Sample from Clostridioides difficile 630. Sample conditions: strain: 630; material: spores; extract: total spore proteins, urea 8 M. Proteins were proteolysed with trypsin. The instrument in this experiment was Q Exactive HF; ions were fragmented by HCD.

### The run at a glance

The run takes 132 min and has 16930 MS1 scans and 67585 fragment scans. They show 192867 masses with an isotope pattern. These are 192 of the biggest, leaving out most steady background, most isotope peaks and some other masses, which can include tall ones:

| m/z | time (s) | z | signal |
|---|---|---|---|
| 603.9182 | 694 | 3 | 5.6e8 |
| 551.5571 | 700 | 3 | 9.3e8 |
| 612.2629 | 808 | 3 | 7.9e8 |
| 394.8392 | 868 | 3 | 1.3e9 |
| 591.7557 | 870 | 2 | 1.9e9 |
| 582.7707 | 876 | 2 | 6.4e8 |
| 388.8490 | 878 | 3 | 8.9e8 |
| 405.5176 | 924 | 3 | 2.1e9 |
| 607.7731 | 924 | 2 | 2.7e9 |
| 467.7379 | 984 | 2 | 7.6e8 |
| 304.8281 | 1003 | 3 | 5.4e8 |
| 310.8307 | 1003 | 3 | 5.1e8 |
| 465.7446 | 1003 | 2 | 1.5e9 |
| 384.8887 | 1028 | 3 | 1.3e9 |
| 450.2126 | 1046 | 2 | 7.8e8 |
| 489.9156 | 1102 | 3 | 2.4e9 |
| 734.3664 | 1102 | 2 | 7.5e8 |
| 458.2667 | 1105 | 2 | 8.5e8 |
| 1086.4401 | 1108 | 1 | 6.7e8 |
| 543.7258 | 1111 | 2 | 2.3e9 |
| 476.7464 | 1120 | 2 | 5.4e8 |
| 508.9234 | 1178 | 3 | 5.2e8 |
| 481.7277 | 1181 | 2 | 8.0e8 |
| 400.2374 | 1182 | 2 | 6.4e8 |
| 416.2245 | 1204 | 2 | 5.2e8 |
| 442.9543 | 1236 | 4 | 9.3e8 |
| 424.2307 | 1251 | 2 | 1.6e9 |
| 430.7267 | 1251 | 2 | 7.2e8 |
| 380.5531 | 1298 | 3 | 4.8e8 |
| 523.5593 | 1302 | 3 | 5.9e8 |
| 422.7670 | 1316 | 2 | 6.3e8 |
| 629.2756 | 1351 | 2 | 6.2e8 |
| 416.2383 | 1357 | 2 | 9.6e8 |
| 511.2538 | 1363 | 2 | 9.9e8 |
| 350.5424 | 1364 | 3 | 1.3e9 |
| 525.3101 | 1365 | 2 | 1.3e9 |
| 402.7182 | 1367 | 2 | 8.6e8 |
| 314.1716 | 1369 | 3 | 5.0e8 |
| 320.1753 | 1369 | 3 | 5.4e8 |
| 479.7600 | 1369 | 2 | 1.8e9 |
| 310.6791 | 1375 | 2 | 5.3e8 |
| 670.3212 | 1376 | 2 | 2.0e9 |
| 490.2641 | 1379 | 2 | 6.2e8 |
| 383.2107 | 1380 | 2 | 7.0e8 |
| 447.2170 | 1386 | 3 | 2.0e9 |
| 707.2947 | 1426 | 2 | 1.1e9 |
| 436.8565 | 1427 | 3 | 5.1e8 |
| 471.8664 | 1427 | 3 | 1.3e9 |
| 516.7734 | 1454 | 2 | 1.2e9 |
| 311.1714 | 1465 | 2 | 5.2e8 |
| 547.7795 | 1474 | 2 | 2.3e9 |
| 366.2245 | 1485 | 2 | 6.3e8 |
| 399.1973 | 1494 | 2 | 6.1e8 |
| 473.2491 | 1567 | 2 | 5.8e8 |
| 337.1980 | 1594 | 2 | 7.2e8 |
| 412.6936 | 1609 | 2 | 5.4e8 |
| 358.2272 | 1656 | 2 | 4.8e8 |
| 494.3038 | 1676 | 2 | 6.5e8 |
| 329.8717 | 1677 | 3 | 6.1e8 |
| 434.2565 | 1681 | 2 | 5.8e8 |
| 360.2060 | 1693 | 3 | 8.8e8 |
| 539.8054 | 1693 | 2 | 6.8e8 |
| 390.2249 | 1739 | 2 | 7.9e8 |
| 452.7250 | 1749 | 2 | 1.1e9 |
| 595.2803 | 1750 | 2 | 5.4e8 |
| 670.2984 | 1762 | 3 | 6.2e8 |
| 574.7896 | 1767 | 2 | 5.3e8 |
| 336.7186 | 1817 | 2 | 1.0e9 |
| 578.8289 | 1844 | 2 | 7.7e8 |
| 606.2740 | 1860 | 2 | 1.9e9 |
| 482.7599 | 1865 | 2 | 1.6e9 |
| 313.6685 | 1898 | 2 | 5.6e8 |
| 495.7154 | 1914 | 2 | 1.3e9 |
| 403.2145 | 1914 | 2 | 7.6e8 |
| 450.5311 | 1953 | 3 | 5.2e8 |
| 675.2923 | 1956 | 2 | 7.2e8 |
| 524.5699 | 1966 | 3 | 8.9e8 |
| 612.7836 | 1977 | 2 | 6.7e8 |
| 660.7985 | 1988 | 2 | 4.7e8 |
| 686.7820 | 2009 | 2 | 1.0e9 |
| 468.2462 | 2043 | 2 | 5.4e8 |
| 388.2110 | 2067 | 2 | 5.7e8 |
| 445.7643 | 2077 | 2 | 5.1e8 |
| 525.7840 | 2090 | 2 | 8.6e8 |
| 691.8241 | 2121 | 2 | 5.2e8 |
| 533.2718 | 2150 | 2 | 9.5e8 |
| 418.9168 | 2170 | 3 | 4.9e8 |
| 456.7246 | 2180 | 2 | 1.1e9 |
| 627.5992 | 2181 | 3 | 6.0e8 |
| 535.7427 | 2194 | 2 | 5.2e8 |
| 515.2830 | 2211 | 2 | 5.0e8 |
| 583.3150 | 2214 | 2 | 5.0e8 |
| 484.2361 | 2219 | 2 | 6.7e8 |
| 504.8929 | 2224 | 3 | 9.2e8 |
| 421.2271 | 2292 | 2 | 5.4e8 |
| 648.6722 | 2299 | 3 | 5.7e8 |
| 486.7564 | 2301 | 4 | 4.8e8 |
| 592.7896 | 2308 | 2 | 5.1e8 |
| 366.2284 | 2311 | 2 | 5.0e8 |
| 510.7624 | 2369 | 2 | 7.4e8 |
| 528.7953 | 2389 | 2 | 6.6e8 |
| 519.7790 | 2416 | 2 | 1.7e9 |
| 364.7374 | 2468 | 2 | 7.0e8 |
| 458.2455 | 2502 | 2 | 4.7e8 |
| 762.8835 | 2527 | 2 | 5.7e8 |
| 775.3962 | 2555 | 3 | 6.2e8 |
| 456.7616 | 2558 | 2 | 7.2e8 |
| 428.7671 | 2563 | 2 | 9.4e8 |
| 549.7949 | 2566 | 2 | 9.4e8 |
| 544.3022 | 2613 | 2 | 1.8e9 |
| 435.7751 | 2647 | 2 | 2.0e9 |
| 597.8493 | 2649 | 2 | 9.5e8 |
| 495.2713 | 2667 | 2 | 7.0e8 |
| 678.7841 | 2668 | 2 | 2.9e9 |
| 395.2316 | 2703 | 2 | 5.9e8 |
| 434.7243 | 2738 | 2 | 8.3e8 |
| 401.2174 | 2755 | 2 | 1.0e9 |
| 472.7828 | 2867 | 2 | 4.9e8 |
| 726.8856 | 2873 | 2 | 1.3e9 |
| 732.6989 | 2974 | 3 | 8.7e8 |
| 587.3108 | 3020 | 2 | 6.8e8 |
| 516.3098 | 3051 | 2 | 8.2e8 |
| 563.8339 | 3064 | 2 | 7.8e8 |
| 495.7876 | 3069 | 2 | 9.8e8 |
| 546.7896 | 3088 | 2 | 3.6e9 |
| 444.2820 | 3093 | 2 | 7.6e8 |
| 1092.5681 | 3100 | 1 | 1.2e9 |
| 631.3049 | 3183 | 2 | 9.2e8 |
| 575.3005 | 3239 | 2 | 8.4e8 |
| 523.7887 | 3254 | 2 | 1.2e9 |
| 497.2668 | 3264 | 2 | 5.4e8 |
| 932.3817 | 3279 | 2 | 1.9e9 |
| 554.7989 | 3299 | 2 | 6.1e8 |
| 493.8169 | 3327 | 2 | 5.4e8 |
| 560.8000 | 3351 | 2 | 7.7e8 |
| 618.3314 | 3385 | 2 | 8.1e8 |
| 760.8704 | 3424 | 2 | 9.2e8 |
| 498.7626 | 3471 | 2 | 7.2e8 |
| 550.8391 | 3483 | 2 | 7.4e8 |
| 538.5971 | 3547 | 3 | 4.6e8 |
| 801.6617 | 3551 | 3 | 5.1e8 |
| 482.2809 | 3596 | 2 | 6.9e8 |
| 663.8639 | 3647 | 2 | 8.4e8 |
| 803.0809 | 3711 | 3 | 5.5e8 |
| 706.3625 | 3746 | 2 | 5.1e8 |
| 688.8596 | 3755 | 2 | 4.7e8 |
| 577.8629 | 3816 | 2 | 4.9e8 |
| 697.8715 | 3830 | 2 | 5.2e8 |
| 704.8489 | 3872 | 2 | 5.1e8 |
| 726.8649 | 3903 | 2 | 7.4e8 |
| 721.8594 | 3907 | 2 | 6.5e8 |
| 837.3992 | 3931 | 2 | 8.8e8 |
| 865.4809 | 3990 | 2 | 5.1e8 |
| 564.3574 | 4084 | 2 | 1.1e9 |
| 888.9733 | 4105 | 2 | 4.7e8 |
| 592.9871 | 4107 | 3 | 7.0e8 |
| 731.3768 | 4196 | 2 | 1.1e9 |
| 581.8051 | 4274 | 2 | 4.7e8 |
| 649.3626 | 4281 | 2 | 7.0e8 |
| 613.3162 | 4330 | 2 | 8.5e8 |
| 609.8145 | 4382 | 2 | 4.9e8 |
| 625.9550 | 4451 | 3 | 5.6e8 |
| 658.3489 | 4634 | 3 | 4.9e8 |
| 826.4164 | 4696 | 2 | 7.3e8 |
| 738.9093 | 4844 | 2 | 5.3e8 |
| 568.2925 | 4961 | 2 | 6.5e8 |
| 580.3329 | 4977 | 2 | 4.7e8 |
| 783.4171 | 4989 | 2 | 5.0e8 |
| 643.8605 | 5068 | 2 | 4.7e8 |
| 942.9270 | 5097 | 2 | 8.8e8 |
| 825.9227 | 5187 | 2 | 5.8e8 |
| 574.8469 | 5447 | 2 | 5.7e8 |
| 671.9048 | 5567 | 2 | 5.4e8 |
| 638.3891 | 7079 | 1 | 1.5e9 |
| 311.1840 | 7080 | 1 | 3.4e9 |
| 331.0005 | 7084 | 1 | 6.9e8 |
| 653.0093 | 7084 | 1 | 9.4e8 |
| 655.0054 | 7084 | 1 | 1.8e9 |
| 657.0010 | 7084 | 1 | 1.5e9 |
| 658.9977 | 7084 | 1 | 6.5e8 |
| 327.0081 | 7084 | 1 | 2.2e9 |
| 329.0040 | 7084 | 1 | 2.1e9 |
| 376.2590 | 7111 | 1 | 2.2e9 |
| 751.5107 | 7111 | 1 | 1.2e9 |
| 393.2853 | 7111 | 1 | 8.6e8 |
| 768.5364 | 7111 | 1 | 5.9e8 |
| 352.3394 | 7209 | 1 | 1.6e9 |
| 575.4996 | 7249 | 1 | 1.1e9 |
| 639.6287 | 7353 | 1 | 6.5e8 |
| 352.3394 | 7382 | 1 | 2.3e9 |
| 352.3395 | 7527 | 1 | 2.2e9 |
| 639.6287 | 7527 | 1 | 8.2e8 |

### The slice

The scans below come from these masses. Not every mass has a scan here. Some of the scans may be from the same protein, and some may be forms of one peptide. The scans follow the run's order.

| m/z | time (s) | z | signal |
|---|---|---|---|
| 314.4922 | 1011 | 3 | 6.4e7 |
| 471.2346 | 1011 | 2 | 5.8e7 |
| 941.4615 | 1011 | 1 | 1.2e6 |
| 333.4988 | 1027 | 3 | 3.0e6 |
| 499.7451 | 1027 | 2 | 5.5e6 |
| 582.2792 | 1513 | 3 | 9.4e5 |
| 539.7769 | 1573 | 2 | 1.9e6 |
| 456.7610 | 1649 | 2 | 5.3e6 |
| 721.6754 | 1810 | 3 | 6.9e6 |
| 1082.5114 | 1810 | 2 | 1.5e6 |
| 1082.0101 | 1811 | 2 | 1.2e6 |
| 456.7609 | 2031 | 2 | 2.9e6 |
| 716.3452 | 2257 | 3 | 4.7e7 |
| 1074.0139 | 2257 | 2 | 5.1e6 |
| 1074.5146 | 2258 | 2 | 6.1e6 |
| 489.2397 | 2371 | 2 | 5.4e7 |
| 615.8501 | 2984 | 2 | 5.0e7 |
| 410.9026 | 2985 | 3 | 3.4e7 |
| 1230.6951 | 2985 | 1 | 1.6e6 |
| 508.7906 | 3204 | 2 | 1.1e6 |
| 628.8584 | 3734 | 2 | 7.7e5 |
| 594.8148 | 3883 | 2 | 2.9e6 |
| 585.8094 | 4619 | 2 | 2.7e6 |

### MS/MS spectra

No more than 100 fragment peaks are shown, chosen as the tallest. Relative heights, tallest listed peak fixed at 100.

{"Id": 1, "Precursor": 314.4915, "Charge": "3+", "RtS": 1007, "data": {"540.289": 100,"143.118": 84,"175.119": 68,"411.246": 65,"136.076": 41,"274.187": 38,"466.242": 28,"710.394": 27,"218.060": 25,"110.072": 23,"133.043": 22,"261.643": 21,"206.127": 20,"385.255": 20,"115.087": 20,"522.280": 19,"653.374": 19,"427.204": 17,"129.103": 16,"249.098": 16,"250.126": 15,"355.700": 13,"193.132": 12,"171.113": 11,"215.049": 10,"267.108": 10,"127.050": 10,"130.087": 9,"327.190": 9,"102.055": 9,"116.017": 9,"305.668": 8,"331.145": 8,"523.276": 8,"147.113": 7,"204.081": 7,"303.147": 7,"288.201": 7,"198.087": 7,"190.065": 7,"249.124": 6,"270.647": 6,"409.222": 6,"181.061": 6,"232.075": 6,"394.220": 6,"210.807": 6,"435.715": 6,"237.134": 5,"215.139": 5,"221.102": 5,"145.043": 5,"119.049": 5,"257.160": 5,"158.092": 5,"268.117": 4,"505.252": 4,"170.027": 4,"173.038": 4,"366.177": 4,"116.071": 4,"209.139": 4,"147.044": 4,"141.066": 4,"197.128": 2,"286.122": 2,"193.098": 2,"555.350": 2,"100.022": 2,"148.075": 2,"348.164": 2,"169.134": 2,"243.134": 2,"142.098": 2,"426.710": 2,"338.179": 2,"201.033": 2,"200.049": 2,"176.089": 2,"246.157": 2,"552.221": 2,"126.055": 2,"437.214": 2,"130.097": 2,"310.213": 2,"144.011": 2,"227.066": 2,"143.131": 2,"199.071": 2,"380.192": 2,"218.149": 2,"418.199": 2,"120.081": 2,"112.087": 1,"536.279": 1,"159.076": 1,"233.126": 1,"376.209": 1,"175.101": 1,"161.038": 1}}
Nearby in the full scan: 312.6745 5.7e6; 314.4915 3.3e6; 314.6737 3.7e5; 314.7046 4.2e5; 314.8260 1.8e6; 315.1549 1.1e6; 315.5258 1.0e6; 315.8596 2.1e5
Peptide candidates:
1. AC(+57.02)GIEHVR [very high]
Assigned peaks:
175.12 y1+ +R
274.19 y2+ +V
411.25 y3+ +H
206.13 y3++
540.29 y4+ +E
270.65 y4++
653.37 y5+ +I
327.19 y5++
710.39 y6+ +G
355.70 y6++
435.72 y7++ +C(+57.02)
232.08 b2+ +AC(+57.02)
158.09 y1-NH3+
257.16 y2-NH3+
394.22 y3-NH3+
522.28 y4-H2O+
261.64 y4-H2O++
426.71 y7-H2O++
427.20 y7-NH3++
204.08 a2+
143.12 int. GI-CO
171.11 int. GI
190.07 int. C(+57.02)G-CO
209.14 int. HV-CO
215.14 int. IE-CO
218.06 int. C(+57.02)G
237.13 int. HV
243.13 int. IE
249.10 int. EH-H2O
267.11 int. EH
331.15 int. C(+57.02)GI
348.16 int. EHV-H2O
366.18 int. EHV
380.19 int. IEH
437.21 int. GIEH
102.06 imm. E
110.07 imm. H
112.09 imm. R-NH3
133.04 imm. C(cam)

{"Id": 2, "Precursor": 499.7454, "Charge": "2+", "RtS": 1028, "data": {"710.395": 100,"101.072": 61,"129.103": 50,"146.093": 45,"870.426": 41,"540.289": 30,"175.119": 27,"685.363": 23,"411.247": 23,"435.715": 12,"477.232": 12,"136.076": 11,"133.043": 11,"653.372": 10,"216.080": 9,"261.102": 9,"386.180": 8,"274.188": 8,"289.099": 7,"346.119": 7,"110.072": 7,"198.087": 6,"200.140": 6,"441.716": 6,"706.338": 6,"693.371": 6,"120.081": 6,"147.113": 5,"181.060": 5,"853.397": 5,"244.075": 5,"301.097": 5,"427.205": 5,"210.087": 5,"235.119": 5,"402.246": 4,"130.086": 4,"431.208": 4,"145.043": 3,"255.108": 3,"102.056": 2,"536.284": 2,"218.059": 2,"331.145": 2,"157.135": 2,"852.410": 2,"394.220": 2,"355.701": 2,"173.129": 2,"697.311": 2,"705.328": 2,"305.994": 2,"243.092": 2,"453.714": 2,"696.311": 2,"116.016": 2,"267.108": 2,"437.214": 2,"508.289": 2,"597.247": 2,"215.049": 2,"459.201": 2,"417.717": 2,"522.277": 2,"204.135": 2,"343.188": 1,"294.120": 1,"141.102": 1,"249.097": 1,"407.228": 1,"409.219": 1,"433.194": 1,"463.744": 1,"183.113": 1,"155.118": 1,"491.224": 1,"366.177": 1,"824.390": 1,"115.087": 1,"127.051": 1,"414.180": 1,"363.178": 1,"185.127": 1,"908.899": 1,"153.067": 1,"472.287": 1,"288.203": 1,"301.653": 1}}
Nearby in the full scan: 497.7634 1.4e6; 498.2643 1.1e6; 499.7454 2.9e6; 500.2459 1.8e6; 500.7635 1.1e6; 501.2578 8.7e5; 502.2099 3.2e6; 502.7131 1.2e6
Compared with scan 1, the neutral mass is about 57.02 Da heavier. The peaks in common include scan 1's y1+, y2+, y3+, y4+, y5+, y6+, y6++ and y7++. Shifted by that mass: that scan's b2+ to 289.10.
Peptide candidates:
1. (+57.02)-AC(+57.02)GIEHVR [high]
Assigned peaks:
175.12 y1+ +R
274.19 y2+ +V
411.25 y3+ +H
540.29 y4+ +E
653.37 y5+ +I
710.40 y6+ +G
355.70 y6++
870.43 y7+ +C(+57.02)
435.72 y7++
289.10 b2+ +(+57.02)-AC(+57.02)
346.12 b3+ +G
459.20 b4+ +I
394.22 y3-NH3+
522.28 y4-H2O+
693.37 y6-NH3+
852.41 y7-H2O+
853.40 y7-NH3+
427.21 y7-NH3++
101.07 a1+
261.10 a2+
431.21 a4+
218.06 int. C(+57.02)G
249.10 int. EH-H2O
267.11 int. EH
331.15 int. C(+57.02)GI
366.18 int. EHV
437.21 int. GIEH
102.06 imm. E
110.07 imm. H
133.04 imm. C(cam)

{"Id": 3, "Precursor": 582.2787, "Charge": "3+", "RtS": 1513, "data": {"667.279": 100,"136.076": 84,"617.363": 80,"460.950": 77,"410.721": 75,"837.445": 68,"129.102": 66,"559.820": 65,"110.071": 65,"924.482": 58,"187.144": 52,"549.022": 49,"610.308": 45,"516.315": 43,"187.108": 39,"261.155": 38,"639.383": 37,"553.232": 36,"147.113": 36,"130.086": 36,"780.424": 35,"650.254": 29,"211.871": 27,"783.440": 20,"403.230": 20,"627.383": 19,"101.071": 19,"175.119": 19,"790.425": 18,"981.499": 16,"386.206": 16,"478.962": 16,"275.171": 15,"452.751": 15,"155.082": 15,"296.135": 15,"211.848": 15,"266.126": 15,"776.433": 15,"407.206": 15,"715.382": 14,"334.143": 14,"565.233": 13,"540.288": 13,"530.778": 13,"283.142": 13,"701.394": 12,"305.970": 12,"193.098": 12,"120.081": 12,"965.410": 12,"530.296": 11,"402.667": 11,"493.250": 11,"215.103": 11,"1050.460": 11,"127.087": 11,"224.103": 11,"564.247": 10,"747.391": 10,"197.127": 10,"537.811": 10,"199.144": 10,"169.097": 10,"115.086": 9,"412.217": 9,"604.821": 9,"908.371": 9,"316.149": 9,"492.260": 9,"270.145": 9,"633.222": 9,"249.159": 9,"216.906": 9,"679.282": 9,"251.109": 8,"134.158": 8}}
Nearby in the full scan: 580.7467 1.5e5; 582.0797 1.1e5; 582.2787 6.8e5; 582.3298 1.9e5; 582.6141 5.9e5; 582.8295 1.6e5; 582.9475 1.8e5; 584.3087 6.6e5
Peptide candidates:
1. TGHQENPGSGYTLQGAK [very high]
Assigned peaks:
147.11 y1+ +K
275.17 y3+ +GA
403.23 y4+ +Q
516.32 y5+ +L
617.36 y6+ +T
780.42 y7+ +Y
837.45 y8+ +G
924.48 y9+ +S
981.50 y10+ +G
296.14 b3+ +TGH
553.23 b5+ +QE
667.28 b6+ +N
334.14 b6++
965.41 b10+
129.10 y1-H2O+
130.09 y1-NH3+
386.21 y4-NH3+
530.78 y11-H2O++
650.25 b6-NH3+
402.67 b8-NH3++
127.09 int. PG-CO
155.08 int. PG
266.13 int. HQ
101.07 imm. Q
110.07 imm. H
136.08 imm. Y

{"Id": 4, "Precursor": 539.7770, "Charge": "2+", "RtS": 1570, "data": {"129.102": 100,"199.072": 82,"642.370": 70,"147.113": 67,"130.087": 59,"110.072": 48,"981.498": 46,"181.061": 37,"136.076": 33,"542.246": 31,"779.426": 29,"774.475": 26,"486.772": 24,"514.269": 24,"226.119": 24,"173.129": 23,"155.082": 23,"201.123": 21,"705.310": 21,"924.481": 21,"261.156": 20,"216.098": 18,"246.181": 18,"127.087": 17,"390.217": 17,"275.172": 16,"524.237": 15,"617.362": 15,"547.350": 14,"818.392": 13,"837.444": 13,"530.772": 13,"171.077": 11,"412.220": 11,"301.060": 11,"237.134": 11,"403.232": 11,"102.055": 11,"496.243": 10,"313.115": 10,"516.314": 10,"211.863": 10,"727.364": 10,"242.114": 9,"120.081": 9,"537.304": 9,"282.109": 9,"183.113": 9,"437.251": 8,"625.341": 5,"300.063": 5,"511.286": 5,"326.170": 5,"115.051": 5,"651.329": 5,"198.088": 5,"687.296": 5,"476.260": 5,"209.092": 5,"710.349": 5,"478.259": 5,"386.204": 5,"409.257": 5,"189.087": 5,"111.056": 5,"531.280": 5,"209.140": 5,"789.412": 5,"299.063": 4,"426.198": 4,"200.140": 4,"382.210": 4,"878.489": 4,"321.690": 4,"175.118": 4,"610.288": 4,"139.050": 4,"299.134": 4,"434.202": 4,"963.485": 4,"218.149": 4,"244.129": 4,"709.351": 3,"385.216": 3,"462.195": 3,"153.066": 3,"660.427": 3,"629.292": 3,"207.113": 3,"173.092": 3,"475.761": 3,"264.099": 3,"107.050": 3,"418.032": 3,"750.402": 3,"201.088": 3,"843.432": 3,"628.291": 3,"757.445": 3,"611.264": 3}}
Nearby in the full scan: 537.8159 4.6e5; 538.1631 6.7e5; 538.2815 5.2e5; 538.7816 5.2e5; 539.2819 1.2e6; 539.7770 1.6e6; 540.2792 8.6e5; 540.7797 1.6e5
Against scan 3, the neutral mass is about 666.27 Da lighter. Shared peaks include scan 3's y1+, y3+, y4+, y5+, y6+, y8+, y9+ and y10+. Shifted by that mass: that scan's b10+ to 299.13 (b4+ here).
Peptide candidates:
1. PGSGYTLQGAK [very high]
Assigned peaks:
147.11 y1+ +K
218.15 y2+ +A
275.17 y3+ +G
403.23 y4+ +Q
516.31 y5+ +L
617.36 y6+ +T
837.44 y8+ +GY
924.48 y9+ +S
981.50 y10+ +G
155.08 b2+ +PG
242.11 b3+ +S
299.13 b4+ +G
462.20 b5+ +Y
129.10 y1-H2O+
130.09 y1-NH3+
200.14 y2-H2O+
201.12 y2-NH3+
385.22 y4-H2O+
386.20 y4-NH3+
382.21 y7-NH3++
963.49 y10-H2O+
127.09 a2+
434.20 a5+
530.77 precursor-H2O++
136.08 imm. Y

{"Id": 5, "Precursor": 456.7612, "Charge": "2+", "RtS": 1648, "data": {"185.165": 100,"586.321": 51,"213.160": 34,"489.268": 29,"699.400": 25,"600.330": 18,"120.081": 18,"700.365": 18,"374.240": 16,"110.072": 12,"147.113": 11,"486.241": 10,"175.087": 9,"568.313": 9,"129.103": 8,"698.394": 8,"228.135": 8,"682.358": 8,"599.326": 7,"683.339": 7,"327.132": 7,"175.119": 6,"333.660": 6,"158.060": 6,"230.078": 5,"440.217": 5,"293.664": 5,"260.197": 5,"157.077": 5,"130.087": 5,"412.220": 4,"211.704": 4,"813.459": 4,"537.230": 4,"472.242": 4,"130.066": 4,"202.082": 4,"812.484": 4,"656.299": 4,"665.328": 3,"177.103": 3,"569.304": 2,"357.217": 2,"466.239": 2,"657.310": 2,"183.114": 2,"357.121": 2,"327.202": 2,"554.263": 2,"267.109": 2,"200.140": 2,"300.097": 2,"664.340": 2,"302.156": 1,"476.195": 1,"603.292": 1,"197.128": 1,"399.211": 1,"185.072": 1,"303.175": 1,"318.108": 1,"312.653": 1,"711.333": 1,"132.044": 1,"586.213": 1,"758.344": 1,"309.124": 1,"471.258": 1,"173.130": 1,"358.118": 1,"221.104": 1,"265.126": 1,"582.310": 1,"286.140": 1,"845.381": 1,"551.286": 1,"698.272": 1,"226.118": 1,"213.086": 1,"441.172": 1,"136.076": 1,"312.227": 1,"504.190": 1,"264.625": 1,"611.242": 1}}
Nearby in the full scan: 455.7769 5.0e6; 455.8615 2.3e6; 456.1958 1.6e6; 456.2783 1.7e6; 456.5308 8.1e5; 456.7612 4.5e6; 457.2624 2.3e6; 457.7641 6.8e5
Peptide candidates:
1. VINPN(+0.98)NLK [very high]
Assigned peaks:
147.11 y1+ +K
260.20 y2+ +L
374.24 y3+ +N
489.27 y4+ +N(+0.98)
586.32 y5+ +P
293.66 y5++
700.37 y6+ +N
213.16 b2+ +VI
327.20 b3+ +N
129.10 y1-H2O+
130.09 y1-NH3+
357.22 y3-NH3+
471.26 y4-H2O+
472.24 y4-NH3+
683.34 y6-NH3+
185.17 a2+
200.14 int. IN-CO
202.08 int. N(+0.98)N-CO
213.09 int. PN(+0.98)
228.14 int. IN
230.08 int. N(+0.98)N
327.13 int. NPN(+0.98)
440.22 int. INPN(+0.98)
441.17 int. NPN(+0.98)N

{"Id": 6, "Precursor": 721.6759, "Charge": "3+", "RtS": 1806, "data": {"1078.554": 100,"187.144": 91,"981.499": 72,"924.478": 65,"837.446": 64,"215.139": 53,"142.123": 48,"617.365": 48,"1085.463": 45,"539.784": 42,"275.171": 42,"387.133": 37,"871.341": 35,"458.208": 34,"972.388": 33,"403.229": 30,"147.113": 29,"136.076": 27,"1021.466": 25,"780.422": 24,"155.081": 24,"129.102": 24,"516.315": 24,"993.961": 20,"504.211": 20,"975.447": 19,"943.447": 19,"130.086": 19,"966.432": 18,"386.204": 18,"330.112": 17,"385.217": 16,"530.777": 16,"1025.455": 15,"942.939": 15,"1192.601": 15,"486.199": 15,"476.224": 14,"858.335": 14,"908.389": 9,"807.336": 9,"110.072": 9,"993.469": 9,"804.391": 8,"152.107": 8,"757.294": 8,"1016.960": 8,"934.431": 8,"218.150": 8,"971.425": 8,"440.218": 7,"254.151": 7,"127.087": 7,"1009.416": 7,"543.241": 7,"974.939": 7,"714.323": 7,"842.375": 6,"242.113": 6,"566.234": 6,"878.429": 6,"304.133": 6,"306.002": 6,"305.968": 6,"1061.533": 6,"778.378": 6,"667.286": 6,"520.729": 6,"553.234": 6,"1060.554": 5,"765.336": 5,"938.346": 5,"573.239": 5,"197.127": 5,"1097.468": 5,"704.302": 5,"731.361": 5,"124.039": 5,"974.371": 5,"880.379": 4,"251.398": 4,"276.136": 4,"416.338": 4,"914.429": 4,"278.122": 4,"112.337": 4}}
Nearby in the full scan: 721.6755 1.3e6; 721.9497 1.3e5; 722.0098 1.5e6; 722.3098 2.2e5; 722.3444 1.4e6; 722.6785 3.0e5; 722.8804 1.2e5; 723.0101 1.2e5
Against scan 3, the neutral mass is about 418.19 Da heavier. Shared peaks include that scan's y3+, y4+, y5+, y6+, y7+, y8+, y9+ and y10+. Moved by the same mass, divided by the ion's charge: that scan's b3+ to 714.32 (b7+ here), b5+ to 971.43 (b9+ here), b6+ to 1085.46 (b10+ here), b6++ to 543.24 (b10++ here).
Peptide candidates:
1. ITGM(+15.99)TGHQENPGSGYTLQGAK [very high]
Assigned peaks:
147.11 y1+ +K
218.15 y2+ +A
275.17 y3+ +G
403.23 y4+ +Q
516.32 y5+ +L
617.37 y6+ +T
780.42 y7+ +Y
837.45 y8+ +G
924.48 y9+ +S
981.50 y10+ +G
1078.55 y11+ +P
539.78 y11++
1192.60 y12+ +N
974.94 y19++
1025.46 y20++ +T
215.14 b2+ +IT
714.32 b7+
842.38 b8+ +Q
971.43 b9+ +E
1085.46 b10+ +N
543.24 b10++
129.10 y1-H2O+
130.09 y1-NH3+
385.22 y4-H2O+
386.20 y4-NH3+
1060.55 y11-H2O+
1061.53 y11-NH3+
530.78 y11-H2O++
942.94 y19-CH4SO++
966.43 y19-NH3++
993.47 y20-CH4SO++
1016.96 y20-NH3++
197.13 b2-H2O+
254.15 b3-H2O+
778.38 b8-CH4SO+
1021.47 b10-CH4SO+
187.14 a2+
127.09 int. PG-CO
155.08 int. PG
242.11 int. PGS
110.07 imm. H
136.08 imm. Y
943.45 y19-CH4SO++ isotope

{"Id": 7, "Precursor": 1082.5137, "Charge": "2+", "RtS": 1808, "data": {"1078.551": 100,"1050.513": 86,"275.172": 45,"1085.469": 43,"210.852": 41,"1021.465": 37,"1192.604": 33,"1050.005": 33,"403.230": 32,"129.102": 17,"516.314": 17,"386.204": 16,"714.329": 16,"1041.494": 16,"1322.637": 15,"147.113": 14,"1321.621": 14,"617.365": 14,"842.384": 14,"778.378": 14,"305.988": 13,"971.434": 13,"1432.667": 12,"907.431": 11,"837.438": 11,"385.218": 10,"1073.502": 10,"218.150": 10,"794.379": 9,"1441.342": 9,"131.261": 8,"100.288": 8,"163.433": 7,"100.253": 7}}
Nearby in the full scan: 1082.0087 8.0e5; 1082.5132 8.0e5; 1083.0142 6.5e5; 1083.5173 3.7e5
Peptide candidates:
1. ITGM(+15.99)TGHQENPGSGYTLQGAK selected as M+1 [very high]
Assigned peaks:
147.11 y1+ +K
218.15 y2+ +A
275.17 y3+ +G
403.23 y4+ +Q
516.31 y5+ +L
617.37 y6+ +T
837.44 y8+ +GY
1078.55 y11+ +PGS
1192.60 y12+ +N
1321.62 y13+ +E
714.33 b7+
842.38 b8+ +Q
971.43 b9+ +E
1085.47 b10+ +N
129.10 y1-H2O+
385.22 y4-H2O+
386.20 y4-NH3+
1432.67 y14-NH3+
907.43 b9-CH4SO+
1021.47 b10-CH4SO+
1073.50 precursor-NH3++

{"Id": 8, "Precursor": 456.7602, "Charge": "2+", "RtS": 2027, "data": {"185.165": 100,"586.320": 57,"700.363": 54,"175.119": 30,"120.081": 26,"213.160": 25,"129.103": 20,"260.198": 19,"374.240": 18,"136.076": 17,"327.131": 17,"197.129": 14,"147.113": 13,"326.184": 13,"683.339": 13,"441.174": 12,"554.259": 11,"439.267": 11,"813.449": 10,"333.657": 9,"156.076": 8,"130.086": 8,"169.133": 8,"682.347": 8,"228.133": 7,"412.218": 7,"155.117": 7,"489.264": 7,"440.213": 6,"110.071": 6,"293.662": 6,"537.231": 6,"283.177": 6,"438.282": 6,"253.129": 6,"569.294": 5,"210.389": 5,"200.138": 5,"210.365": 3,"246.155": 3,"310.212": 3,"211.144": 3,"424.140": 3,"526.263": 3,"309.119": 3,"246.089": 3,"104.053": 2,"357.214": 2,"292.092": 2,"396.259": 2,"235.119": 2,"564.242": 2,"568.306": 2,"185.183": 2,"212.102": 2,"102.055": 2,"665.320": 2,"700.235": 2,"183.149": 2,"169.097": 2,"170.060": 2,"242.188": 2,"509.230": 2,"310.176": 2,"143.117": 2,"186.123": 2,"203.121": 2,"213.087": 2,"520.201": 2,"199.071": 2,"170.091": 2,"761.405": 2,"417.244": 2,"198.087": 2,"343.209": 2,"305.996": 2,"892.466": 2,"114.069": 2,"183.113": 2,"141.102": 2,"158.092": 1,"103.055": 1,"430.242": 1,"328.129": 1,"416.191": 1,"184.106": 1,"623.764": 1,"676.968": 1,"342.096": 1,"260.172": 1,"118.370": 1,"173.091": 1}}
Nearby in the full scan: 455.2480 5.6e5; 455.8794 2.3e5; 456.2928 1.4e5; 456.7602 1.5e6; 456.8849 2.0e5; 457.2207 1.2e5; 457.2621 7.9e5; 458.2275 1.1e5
The same precursor as scan 5, but 6 min later. Shared peaks include scan 5's b2+, y1+, y2+, y3+, y4+, y5+, y5++ and y6+.
Peptide candidates:
1. VINPN(+0.98)NLK [high]
Assigned peaks:
147.11 y1+ +K
260.20 y2+ +L
374.24 y3+ +N
489.26 y4+ +N(+0.98)
586.32 y5+ +P
293.66 y5++
700.36 y6+ +N
813.45 y7+ +I
213.16 b2+ +VI
129.10 y1-H2O+
130.09 y1-NH3+
242.19 y2-H2O+
357.21 y3-NH3+
569.29 y5-NH3+
683.34 y6-NH3+
310.18 b3-NH3+
185.17 a2+
184.11 int. NP-CO
200.14 int. IN-CO
212.10 int. NP
213.09 int. PN(+0.98)
228.13 int. IN
327.13 int. NPN(+0.98)
440.21 int. INPN(+0.98)
441.17 int. NPN(+0.98)N

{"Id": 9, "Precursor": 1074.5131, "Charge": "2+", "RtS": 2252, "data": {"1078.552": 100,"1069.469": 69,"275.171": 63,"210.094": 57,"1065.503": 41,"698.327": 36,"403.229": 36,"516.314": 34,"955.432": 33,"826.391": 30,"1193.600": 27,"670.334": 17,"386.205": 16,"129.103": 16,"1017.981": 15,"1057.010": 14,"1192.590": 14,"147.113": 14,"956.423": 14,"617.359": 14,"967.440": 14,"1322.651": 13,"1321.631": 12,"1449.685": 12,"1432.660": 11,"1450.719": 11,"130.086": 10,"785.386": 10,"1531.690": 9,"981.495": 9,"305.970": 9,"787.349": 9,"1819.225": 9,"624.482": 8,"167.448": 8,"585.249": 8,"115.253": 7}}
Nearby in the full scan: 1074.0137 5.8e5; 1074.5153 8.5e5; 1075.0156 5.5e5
Peptide candidates:
1. ITGMTGHQENPGSGYTLQGAK selected as M+1 [very high]
Assigned peaks:
147.11 y1+ +K
275.17 y3+ +GA
403.23 y4+ +Q
516.31 y5+ +L
617.36 y6+ +T
981.50 y10+
1078.55 y11+ +P
1192.59 y12+ +N
1321.63 y13+ +E
1449.69 y14+ +Q
698.33 b7+
826.39 b8+ +Q
955.43 b9+ +E
1069.47 b10+ +N
129.10 y1-H2O+
130.09 y1-NH3+
386.21 y4-NH3+
1432.66 y14-NH3+
956.42 b19-H2O++
670.33 a7+
1065.50 precursor-NH3++
1193.60 y12+ isotope

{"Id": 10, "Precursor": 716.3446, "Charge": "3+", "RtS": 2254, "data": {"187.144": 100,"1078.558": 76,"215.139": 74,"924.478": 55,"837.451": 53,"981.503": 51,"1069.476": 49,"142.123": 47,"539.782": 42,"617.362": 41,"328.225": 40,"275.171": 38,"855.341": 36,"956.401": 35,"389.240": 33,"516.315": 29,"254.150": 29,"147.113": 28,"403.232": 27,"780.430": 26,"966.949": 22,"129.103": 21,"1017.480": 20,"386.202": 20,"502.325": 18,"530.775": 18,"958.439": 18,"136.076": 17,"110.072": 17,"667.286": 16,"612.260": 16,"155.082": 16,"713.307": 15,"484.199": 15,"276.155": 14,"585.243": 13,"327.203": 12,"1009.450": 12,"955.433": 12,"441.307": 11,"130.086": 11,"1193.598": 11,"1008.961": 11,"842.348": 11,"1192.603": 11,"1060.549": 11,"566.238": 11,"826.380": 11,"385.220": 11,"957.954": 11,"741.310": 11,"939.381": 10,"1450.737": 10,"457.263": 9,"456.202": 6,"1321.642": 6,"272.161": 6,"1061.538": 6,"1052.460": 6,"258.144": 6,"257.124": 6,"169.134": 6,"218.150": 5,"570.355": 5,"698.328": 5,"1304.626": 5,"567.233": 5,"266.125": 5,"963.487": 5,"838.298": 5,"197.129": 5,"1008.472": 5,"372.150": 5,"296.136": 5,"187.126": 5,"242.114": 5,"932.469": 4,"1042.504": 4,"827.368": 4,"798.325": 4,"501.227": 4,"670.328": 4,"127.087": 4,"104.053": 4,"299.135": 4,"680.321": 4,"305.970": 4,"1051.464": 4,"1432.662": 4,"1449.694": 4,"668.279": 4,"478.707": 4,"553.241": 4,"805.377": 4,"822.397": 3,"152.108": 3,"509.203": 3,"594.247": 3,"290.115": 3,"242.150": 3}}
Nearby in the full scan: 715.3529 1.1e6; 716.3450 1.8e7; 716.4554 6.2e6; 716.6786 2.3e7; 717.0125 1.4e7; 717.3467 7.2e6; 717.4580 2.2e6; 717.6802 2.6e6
Relative to scan 6, the neutral mass is about 15.99 Da lighter. The peaks in common include scan 6's y6+, y7+, y8+, y9+, y10+, y11+, y11++ and y12+. Shifted by that mass, divided by the ion's charge: scan 6's b7+ to 698.33, b8+ to 826.38, b9+ to 955.43, b10+ to 1069.48, y19++ to 966.95.
Peptide candidates:
1. ITGMTGHQENPGSGYTLQGAK [very high]
Assigned peaks:
147.11 y1+ +K
218.15 y2+ +A
275.17 y3+ +G
403.23 y4+ +Q
516.32 y5+ +L
617.36 y6+ +T
780.43 y7+ +Y
837.45 y8+ +G
924.48 y9+ +S
981.50 y10+ +G
1078.56 y11+ +P
539.78 y11++
1192.60 y12+ +N
1321.64 y13+ +E
1449.69 y14+ +Q
822.40 y16++ +GH
966.95 y19++ +GMT
1017.48 y20++ +T
215.14 b2+ +IT
272.16 b3+ +G
698.33 b7+
826.38 b8+ +Q
955.43 b9+ +E
1069.48 b10+ +N
129.10 y1-H2O+
130.09 y1-NH3+
258.14 y3-NH3+
385.22 y4-H2O+
386.20 y4-NH3+
963.49 y10-H2O+
1060.55 y11-H2O+
1061.54 y11-NH3+
530.78 y11-H2O++
1304.63 y13-NH3+
1432.66 y14-NH3+
957.95 y19-H2O++
958.44 y19-NH3++
1008.47 y20-H2O++
1008.96 y20-NH3++
197.13 b2-H2O+
254.15 b3-H2O+
680.32 b7-H2O+
1051.46 b10-H2O+
1052.46 b10-NH3+
187.14 a2+
127.09 int. PG-CO
155.08 int. PG
242.11 int. PGS
242.15 int. LQ
257.12 int. QGA
266.13 int. HQ
296.14 int. TGH
299.14 int. PGSG
372.15 int. QEN
104.05 imm. M
110.07 imm. H
136.08 imm. Y
1193.60 y12+ isotope

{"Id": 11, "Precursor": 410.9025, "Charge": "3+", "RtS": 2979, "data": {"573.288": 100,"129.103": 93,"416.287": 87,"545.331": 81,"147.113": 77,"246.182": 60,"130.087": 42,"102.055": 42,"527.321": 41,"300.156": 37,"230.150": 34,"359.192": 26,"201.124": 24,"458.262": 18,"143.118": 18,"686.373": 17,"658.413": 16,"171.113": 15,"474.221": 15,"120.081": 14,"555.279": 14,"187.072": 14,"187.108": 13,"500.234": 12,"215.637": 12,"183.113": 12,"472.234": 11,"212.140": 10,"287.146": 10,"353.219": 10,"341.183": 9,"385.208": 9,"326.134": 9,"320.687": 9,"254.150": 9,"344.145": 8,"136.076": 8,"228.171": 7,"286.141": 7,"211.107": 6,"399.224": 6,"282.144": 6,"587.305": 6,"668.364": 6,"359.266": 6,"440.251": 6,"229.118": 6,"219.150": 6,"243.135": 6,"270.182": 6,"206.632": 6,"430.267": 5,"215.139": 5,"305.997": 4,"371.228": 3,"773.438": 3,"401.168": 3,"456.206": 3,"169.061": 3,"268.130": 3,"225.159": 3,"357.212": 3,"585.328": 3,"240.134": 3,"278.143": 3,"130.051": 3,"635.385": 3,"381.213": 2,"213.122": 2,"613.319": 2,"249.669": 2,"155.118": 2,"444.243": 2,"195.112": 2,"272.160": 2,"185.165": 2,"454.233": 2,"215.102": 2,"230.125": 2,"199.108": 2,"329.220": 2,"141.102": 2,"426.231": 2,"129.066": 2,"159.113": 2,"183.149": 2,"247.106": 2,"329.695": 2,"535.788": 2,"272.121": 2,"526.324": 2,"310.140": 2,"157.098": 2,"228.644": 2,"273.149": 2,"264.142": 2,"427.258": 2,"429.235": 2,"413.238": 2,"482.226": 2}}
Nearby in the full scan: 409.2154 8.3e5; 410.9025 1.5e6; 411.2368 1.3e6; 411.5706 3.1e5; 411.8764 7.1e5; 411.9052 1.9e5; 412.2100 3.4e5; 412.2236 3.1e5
Peptide candidates:
1. TKEVDIEGLVK [very high]
Assigned peaks:
147.11 y1+ +K
246.18 y2+ +V
359.27 y3+ +L
416.29 y4+ +G
545.33 y5+ +E
658.41 y6+ +I
773.44 y7+ +D
230.15 b2+ +TK
359.19 b3+ +E
458.26 b4+ +V
573.29 b5+ +D
287.15 b5++
686.37 b6+ +I
129.10 y1-H2O+
130.09 y1-NH3+
228.17 y2-H2O+
527.32 y5-H2O+
212.14 b2-H2O+
213.12 b2-NH3+
341.18 b3-H2O+
440.25 b4-H2O+
555.28 b5-H2O+
278.14 b5-H2O++
668.36 b6-H2O+
430.27 a4+
143.12 int. GL-CO
169.06 int. EG-H2O
171.11 int. GL
187.07 int. EG
187.11 int. VD-CO
201.12 int. EV-CO
211.11 int. EV-H2O
215.10 int. VD
215.14 int. IE-CO
229.12 int. EV
243.14 int. IE
270.18 int. GLV
282.14 int. IEG-H2O
300.16 int. IEG
326.13 int. EVD-H2O
344.15 int. EVD
357.21 int. KEV
399.22 int. EGLV
413.24 int. IEGL
102.06 imm. E

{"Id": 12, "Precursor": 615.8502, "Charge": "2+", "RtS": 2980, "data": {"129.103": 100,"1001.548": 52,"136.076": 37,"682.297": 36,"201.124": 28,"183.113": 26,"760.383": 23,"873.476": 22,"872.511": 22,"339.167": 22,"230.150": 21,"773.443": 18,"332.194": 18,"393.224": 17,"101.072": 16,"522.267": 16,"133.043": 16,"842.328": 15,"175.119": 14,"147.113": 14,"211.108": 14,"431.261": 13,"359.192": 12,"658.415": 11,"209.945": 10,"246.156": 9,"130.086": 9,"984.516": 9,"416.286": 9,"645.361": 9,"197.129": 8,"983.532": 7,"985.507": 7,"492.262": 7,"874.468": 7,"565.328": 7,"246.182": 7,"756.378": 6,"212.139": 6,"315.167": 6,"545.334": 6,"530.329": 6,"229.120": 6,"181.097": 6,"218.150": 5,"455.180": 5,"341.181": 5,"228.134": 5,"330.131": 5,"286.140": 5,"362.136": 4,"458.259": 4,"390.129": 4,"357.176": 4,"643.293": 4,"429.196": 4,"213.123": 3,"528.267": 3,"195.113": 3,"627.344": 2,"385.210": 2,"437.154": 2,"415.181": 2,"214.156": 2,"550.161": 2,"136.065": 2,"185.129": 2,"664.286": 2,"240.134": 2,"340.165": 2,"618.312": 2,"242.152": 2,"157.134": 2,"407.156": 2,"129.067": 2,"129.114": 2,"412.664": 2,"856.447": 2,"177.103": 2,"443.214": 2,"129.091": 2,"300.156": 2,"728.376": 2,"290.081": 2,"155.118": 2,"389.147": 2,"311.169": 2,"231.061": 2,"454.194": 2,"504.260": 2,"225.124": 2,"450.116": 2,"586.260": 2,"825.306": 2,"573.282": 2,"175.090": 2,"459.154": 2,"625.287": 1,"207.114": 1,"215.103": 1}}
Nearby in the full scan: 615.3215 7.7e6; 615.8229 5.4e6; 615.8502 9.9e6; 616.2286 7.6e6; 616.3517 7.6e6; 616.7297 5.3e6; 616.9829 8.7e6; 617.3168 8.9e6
Same neutral mass as scan 11, in a different charge state and at about the same time. Shared peaks include that scan's b4+, b5+, y1+, y2+, y4+, y5+, y6+ and y7+.
Peptide candidates:
1. TKEVDIEGLVK [very high]
Assigned peaks:
147.11 y1+ +K
246.18 y2+ +V
416.29 y4+ +GL
545.33 y5+ +E
658.42 y6+ +I
773.44 y7+ +D
872.51 y8+ +V
1001.55 y9+ +E
565.33 y10++ +K
230.15 b2+ +TK
359.19 b3+ +E
458.26 b4+ +V
573.28 b5+ +D
985.51 b9+
129.10 y1-H2O+
130.09 y1-NH3+
983.53 y9-H2O+
984.52 y9-NH3+
212.14 b2-H2O+
213.12 b2-NH3+
341.18 b3-H2O+
300.16 int. IEG
415.18 int. DIEG

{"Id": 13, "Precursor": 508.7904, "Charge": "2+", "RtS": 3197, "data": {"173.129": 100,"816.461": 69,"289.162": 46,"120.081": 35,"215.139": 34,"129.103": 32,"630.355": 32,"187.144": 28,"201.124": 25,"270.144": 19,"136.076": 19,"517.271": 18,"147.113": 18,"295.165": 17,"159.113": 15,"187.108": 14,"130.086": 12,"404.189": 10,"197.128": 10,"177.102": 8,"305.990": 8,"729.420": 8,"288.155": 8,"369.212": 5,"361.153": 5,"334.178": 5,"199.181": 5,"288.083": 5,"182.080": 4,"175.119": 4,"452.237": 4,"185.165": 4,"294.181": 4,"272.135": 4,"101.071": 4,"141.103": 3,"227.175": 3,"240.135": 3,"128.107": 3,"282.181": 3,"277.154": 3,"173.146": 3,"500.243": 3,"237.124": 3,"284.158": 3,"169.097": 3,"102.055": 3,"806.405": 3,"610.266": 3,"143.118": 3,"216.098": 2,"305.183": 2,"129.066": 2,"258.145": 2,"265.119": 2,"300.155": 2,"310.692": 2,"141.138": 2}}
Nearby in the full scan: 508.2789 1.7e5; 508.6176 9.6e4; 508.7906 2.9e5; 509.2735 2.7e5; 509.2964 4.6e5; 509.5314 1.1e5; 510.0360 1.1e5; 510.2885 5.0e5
Peptide candidates:
1. SISVILDNR [very high]
Assigned peaks:
175.12 y1+ +R
289.16 y2+ +N
404.19 y3+ +D
517.27 y4+ +L
630.36 y5+ +I
729.42 y6+ +V
816.46 y7+ +S
201.12 b2+ +SI
288.16 b3+ +S
272.14 y2-NH3+
500.24 y4-NH3+
270.14 b3-H2O+
369.21 b4-H2O+
173.13 a2+
159.11 int. SV-CO
169.10 int. SV-H2O
187.11 int. SV
199.18 int. IL-CO
227.18 int. IL

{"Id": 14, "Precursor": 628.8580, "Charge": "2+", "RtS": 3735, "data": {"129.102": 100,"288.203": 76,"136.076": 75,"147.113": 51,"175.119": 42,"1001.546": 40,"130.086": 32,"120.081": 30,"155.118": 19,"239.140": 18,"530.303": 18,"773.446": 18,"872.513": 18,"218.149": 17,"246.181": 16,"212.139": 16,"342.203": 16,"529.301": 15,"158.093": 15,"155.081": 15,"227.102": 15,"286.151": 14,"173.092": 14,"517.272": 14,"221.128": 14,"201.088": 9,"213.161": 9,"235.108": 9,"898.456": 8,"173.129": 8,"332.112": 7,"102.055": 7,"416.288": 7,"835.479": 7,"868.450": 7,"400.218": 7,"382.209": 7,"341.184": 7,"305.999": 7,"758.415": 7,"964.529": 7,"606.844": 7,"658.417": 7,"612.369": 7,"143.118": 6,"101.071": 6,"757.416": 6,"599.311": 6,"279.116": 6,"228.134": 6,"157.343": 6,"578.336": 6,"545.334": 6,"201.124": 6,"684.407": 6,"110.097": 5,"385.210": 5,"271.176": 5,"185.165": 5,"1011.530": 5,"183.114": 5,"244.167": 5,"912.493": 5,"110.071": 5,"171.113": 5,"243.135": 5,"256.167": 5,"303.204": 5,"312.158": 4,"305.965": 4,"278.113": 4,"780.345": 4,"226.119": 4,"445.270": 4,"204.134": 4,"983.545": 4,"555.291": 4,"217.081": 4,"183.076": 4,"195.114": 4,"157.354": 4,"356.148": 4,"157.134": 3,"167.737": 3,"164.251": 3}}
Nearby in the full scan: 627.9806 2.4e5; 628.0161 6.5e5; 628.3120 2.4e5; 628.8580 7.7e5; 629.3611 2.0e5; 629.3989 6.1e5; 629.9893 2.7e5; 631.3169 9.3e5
Relative to scan 12, this peptide measures about 26.02 Da heavier. Recurring here: scan 12's y1+, y2+, y4+, y5+, y6+, y7+, y8+ and y9+. Moved by the same mass: scan 12's b2+ to 256.17, b3+ to 385.21, b5+ to 599.31, b9+ to 1011.53.
Peptide candidates:
1. (+26.02)-TKEVDIEGLVK [moderate]
Assigned peaks:
147.11 y1+ +K
246.18 y2+ +V
416.29 y4+ +GL
545.33 y5+ +E
658.42 y6+ +I
773.45 y7+ +D
872.51 y8+ +V
1001.55 y9+ +E
256.17 b2+ +(+26.02)-TK
385.21 b3+ +E
599.31 b5+ +VD
898.46 b8+ +IEG
1011.53 b9+ +L
129.10 y1-H2O+
130.09 y1-NH3+
983.55 y9-H2O+
239.14 b2-NH3+
102.06 imm. E

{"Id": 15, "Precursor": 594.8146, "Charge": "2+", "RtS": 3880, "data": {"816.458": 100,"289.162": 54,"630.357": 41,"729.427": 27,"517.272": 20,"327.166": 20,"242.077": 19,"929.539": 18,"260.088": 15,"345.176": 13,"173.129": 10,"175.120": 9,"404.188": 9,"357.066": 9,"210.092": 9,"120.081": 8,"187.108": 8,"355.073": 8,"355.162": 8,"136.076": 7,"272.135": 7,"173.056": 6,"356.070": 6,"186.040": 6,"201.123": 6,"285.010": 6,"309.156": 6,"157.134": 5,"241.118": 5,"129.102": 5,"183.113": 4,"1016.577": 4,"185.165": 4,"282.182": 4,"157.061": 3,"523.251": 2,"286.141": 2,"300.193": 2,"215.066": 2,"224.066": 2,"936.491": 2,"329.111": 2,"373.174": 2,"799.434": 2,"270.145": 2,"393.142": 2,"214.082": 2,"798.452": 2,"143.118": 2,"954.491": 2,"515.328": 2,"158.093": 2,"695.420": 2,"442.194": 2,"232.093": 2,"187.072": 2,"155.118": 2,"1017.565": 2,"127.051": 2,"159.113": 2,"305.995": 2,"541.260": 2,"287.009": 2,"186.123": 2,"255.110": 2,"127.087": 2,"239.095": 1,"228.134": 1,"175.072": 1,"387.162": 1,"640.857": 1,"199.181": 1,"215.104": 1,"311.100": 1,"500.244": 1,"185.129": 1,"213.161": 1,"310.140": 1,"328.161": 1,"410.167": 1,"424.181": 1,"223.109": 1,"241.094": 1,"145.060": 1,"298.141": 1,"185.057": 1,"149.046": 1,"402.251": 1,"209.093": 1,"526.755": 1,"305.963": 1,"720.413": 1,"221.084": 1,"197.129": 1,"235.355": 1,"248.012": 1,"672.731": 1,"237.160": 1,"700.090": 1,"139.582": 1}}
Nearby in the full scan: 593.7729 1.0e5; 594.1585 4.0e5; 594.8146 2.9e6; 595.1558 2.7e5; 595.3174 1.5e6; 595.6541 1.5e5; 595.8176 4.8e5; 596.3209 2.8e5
Relative to scan 13, the neutral mass is about 172.05 Da heavier. Shared peaks include scan 13's y1+, y2+, y3+, y4+, y5+, y6+ and y7+. Shifted by that mass: scan 13's b2+ to 373.17 (b4+ here).
Peptide candidates:
1. GN(+0.98)SISVILDNR [very high]
Assigned peaks:
175.12 y1+ +R
289.16 y2+ +N
404.19 y3+ +D
517.27 y4+ +L
630.36 y5+ +I
729.43 y6+ +V
816.46 y7+ +S
929.54 y8+ +I
1016.58 y9+ +S
173.06 b2+ +GN(+0.98)
260.09 b3+ +S
373.17 b4+ +I
158.09 y1-NH3+
272.14 y2-NH3+
387.16 y3-NH3+
500.24 y4-NH3+
798.45 y7-H2O+
799.43 y7-NH3+
242.08 b3-H2O+
355.16 b4-H2O+
442.19 b5-H2O+
541.26 b6-H2O+
145.06 a2+
232.09 a3+
345.18 a4+
159.11 int. SV-CO
173.13 int. SI-CO
183.11 int. SI-H2O
185.17 int. VI-CO
187.11 int. SV
201.12 int. SI
213.16 int. VI
282.18 int. ISV-H2O
300.19 int. ISV

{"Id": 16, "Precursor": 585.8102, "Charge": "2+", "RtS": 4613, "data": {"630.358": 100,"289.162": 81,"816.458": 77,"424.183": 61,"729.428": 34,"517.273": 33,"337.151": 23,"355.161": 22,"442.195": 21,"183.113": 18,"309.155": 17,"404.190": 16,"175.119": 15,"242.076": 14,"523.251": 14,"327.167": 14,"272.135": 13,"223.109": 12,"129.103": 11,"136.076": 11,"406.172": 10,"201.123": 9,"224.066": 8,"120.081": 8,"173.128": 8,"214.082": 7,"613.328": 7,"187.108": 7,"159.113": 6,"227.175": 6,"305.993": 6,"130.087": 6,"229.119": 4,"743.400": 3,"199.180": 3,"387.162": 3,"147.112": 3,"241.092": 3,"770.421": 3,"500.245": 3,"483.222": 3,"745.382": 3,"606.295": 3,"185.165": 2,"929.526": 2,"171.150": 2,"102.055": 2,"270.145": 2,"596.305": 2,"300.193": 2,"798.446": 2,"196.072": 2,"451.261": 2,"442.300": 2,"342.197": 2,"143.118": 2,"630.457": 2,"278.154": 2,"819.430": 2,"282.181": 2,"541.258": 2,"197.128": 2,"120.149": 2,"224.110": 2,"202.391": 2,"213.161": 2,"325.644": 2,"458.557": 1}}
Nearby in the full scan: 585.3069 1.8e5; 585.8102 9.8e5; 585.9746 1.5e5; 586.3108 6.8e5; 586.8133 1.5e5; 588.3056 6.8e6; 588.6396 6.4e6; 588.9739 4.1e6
Relative to scan 15, this peptide measures about 18.01 Da lighter. Shared peaks include that scan's y1+, y2+, y3+, y4+, y5+, y6+ and y7+. Shifted by that mass: scan 15's b3+ to 242.08, b4+ to 355.16.
Peptide candidates:
1. GN(-17.03)SISVILDNR [moderate]
Assigned peaks:
175.12 y1+ +R
289.16 y2+ +N
404.19 y3+ +D
517.27 y4+ +L
630.36 y5+ +I
729.43 y6+ +V
816.46 y7+ +S
242.08 b3+ +GN(-17.03)S
355.16 b4+ +I
442.20 b5+ +S
541.26 b6+ +V
272.14 y2-NH3+
387.16 y3-NH3+
500.25 y4-NH3+
613.33 y5-NH3+
798.45 y7-H2O+
224.07 b3-H2O+
337.15 b4-H2O+
424.18 b5-H2O+
523.25 b6-H2O+
214.08 a3+
327.17 a4+
159.11 int. SV-CO
173.13 int. SI-CO
183.11 int. SI-H2O
185.17 int. VI-CO
187.11 int. SV
199.18 int. IL-CO
201.12 int. SI
213.16 int. VI
227.18 int. IL
229.12 int. LD
282.18 int. ISV-H2O
300.19 int. ISV

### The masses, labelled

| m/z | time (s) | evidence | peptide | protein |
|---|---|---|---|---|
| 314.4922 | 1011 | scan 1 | AC(+57.02)GIEHVR | iorA |
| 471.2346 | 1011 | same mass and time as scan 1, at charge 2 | AC(+57.02)GIEHVR | iorA |
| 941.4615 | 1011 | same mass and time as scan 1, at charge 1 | AC(+57.02)GIEHVR | iorA |
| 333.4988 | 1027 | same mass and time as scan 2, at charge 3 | (+57.02)-AC(+57.02)GIEHVR | iorA |
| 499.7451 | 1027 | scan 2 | (+57.02)-AC(+57.02)GIEHVR | iorA |
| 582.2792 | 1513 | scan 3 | TGHQENPGSGYTLQGAK | iorA |
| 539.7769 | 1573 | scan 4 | PGSGYTLQGAK | iorA |
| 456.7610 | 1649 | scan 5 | VINPN(+0.98)NLK | iorA |
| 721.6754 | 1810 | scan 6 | ITGM(+15.99)TGHQENPGSGYTLQGAK | iorA |
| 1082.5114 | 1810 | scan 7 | ITGM(+15.99)TGHQENPGSGYTLQGAK selected as M+1 | iorA |
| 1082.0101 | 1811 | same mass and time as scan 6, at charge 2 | ITGM(+15.99)TGHQENPGSGYTLQGAK | iorA |
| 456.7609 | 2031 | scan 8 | VINPN(+0.98)NLK | iorA |
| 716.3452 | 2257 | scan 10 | ITGMTGHQENPGSGYTLQGAK | iorA |
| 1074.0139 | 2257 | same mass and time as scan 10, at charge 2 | ITGMTGHQENPGSGYTLQGAK | iorA |
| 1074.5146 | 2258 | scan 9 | ITGMTGHQENPGSGYTLQGAK selected as M+1 | iorA |
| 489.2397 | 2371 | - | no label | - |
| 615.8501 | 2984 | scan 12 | TKEVDIEGLVK | iorA |
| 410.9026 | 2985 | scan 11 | TKEVDIEGLVK | iorA |
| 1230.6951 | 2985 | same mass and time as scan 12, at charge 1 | TKEVDIEGLVK | iorA |
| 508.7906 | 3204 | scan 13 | SISVILDNR | iorA |
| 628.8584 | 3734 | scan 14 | (+26.02)-TKEVDIEGLVK (uncertain) | iorA, if the peptide is right |
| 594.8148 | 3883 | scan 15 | GN(+0.98)SISVILDNR | iorA |
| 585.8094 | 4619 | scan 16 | GN(-17.03)SISVILDNR (uncertain) | iorA, if the peptide is right |

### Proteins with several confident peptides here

- Scans 1, 2, 3, 4, 5, 6, 7, 8, 9, 10, 11, 12, 13 and 15: 8 peptides of Indolepyruvate oxidoreductase subunit IorA (iorA, Q181W5). These scans cover residues 434-492 of its 595 residues. Scans 14 and 16 may belong here too.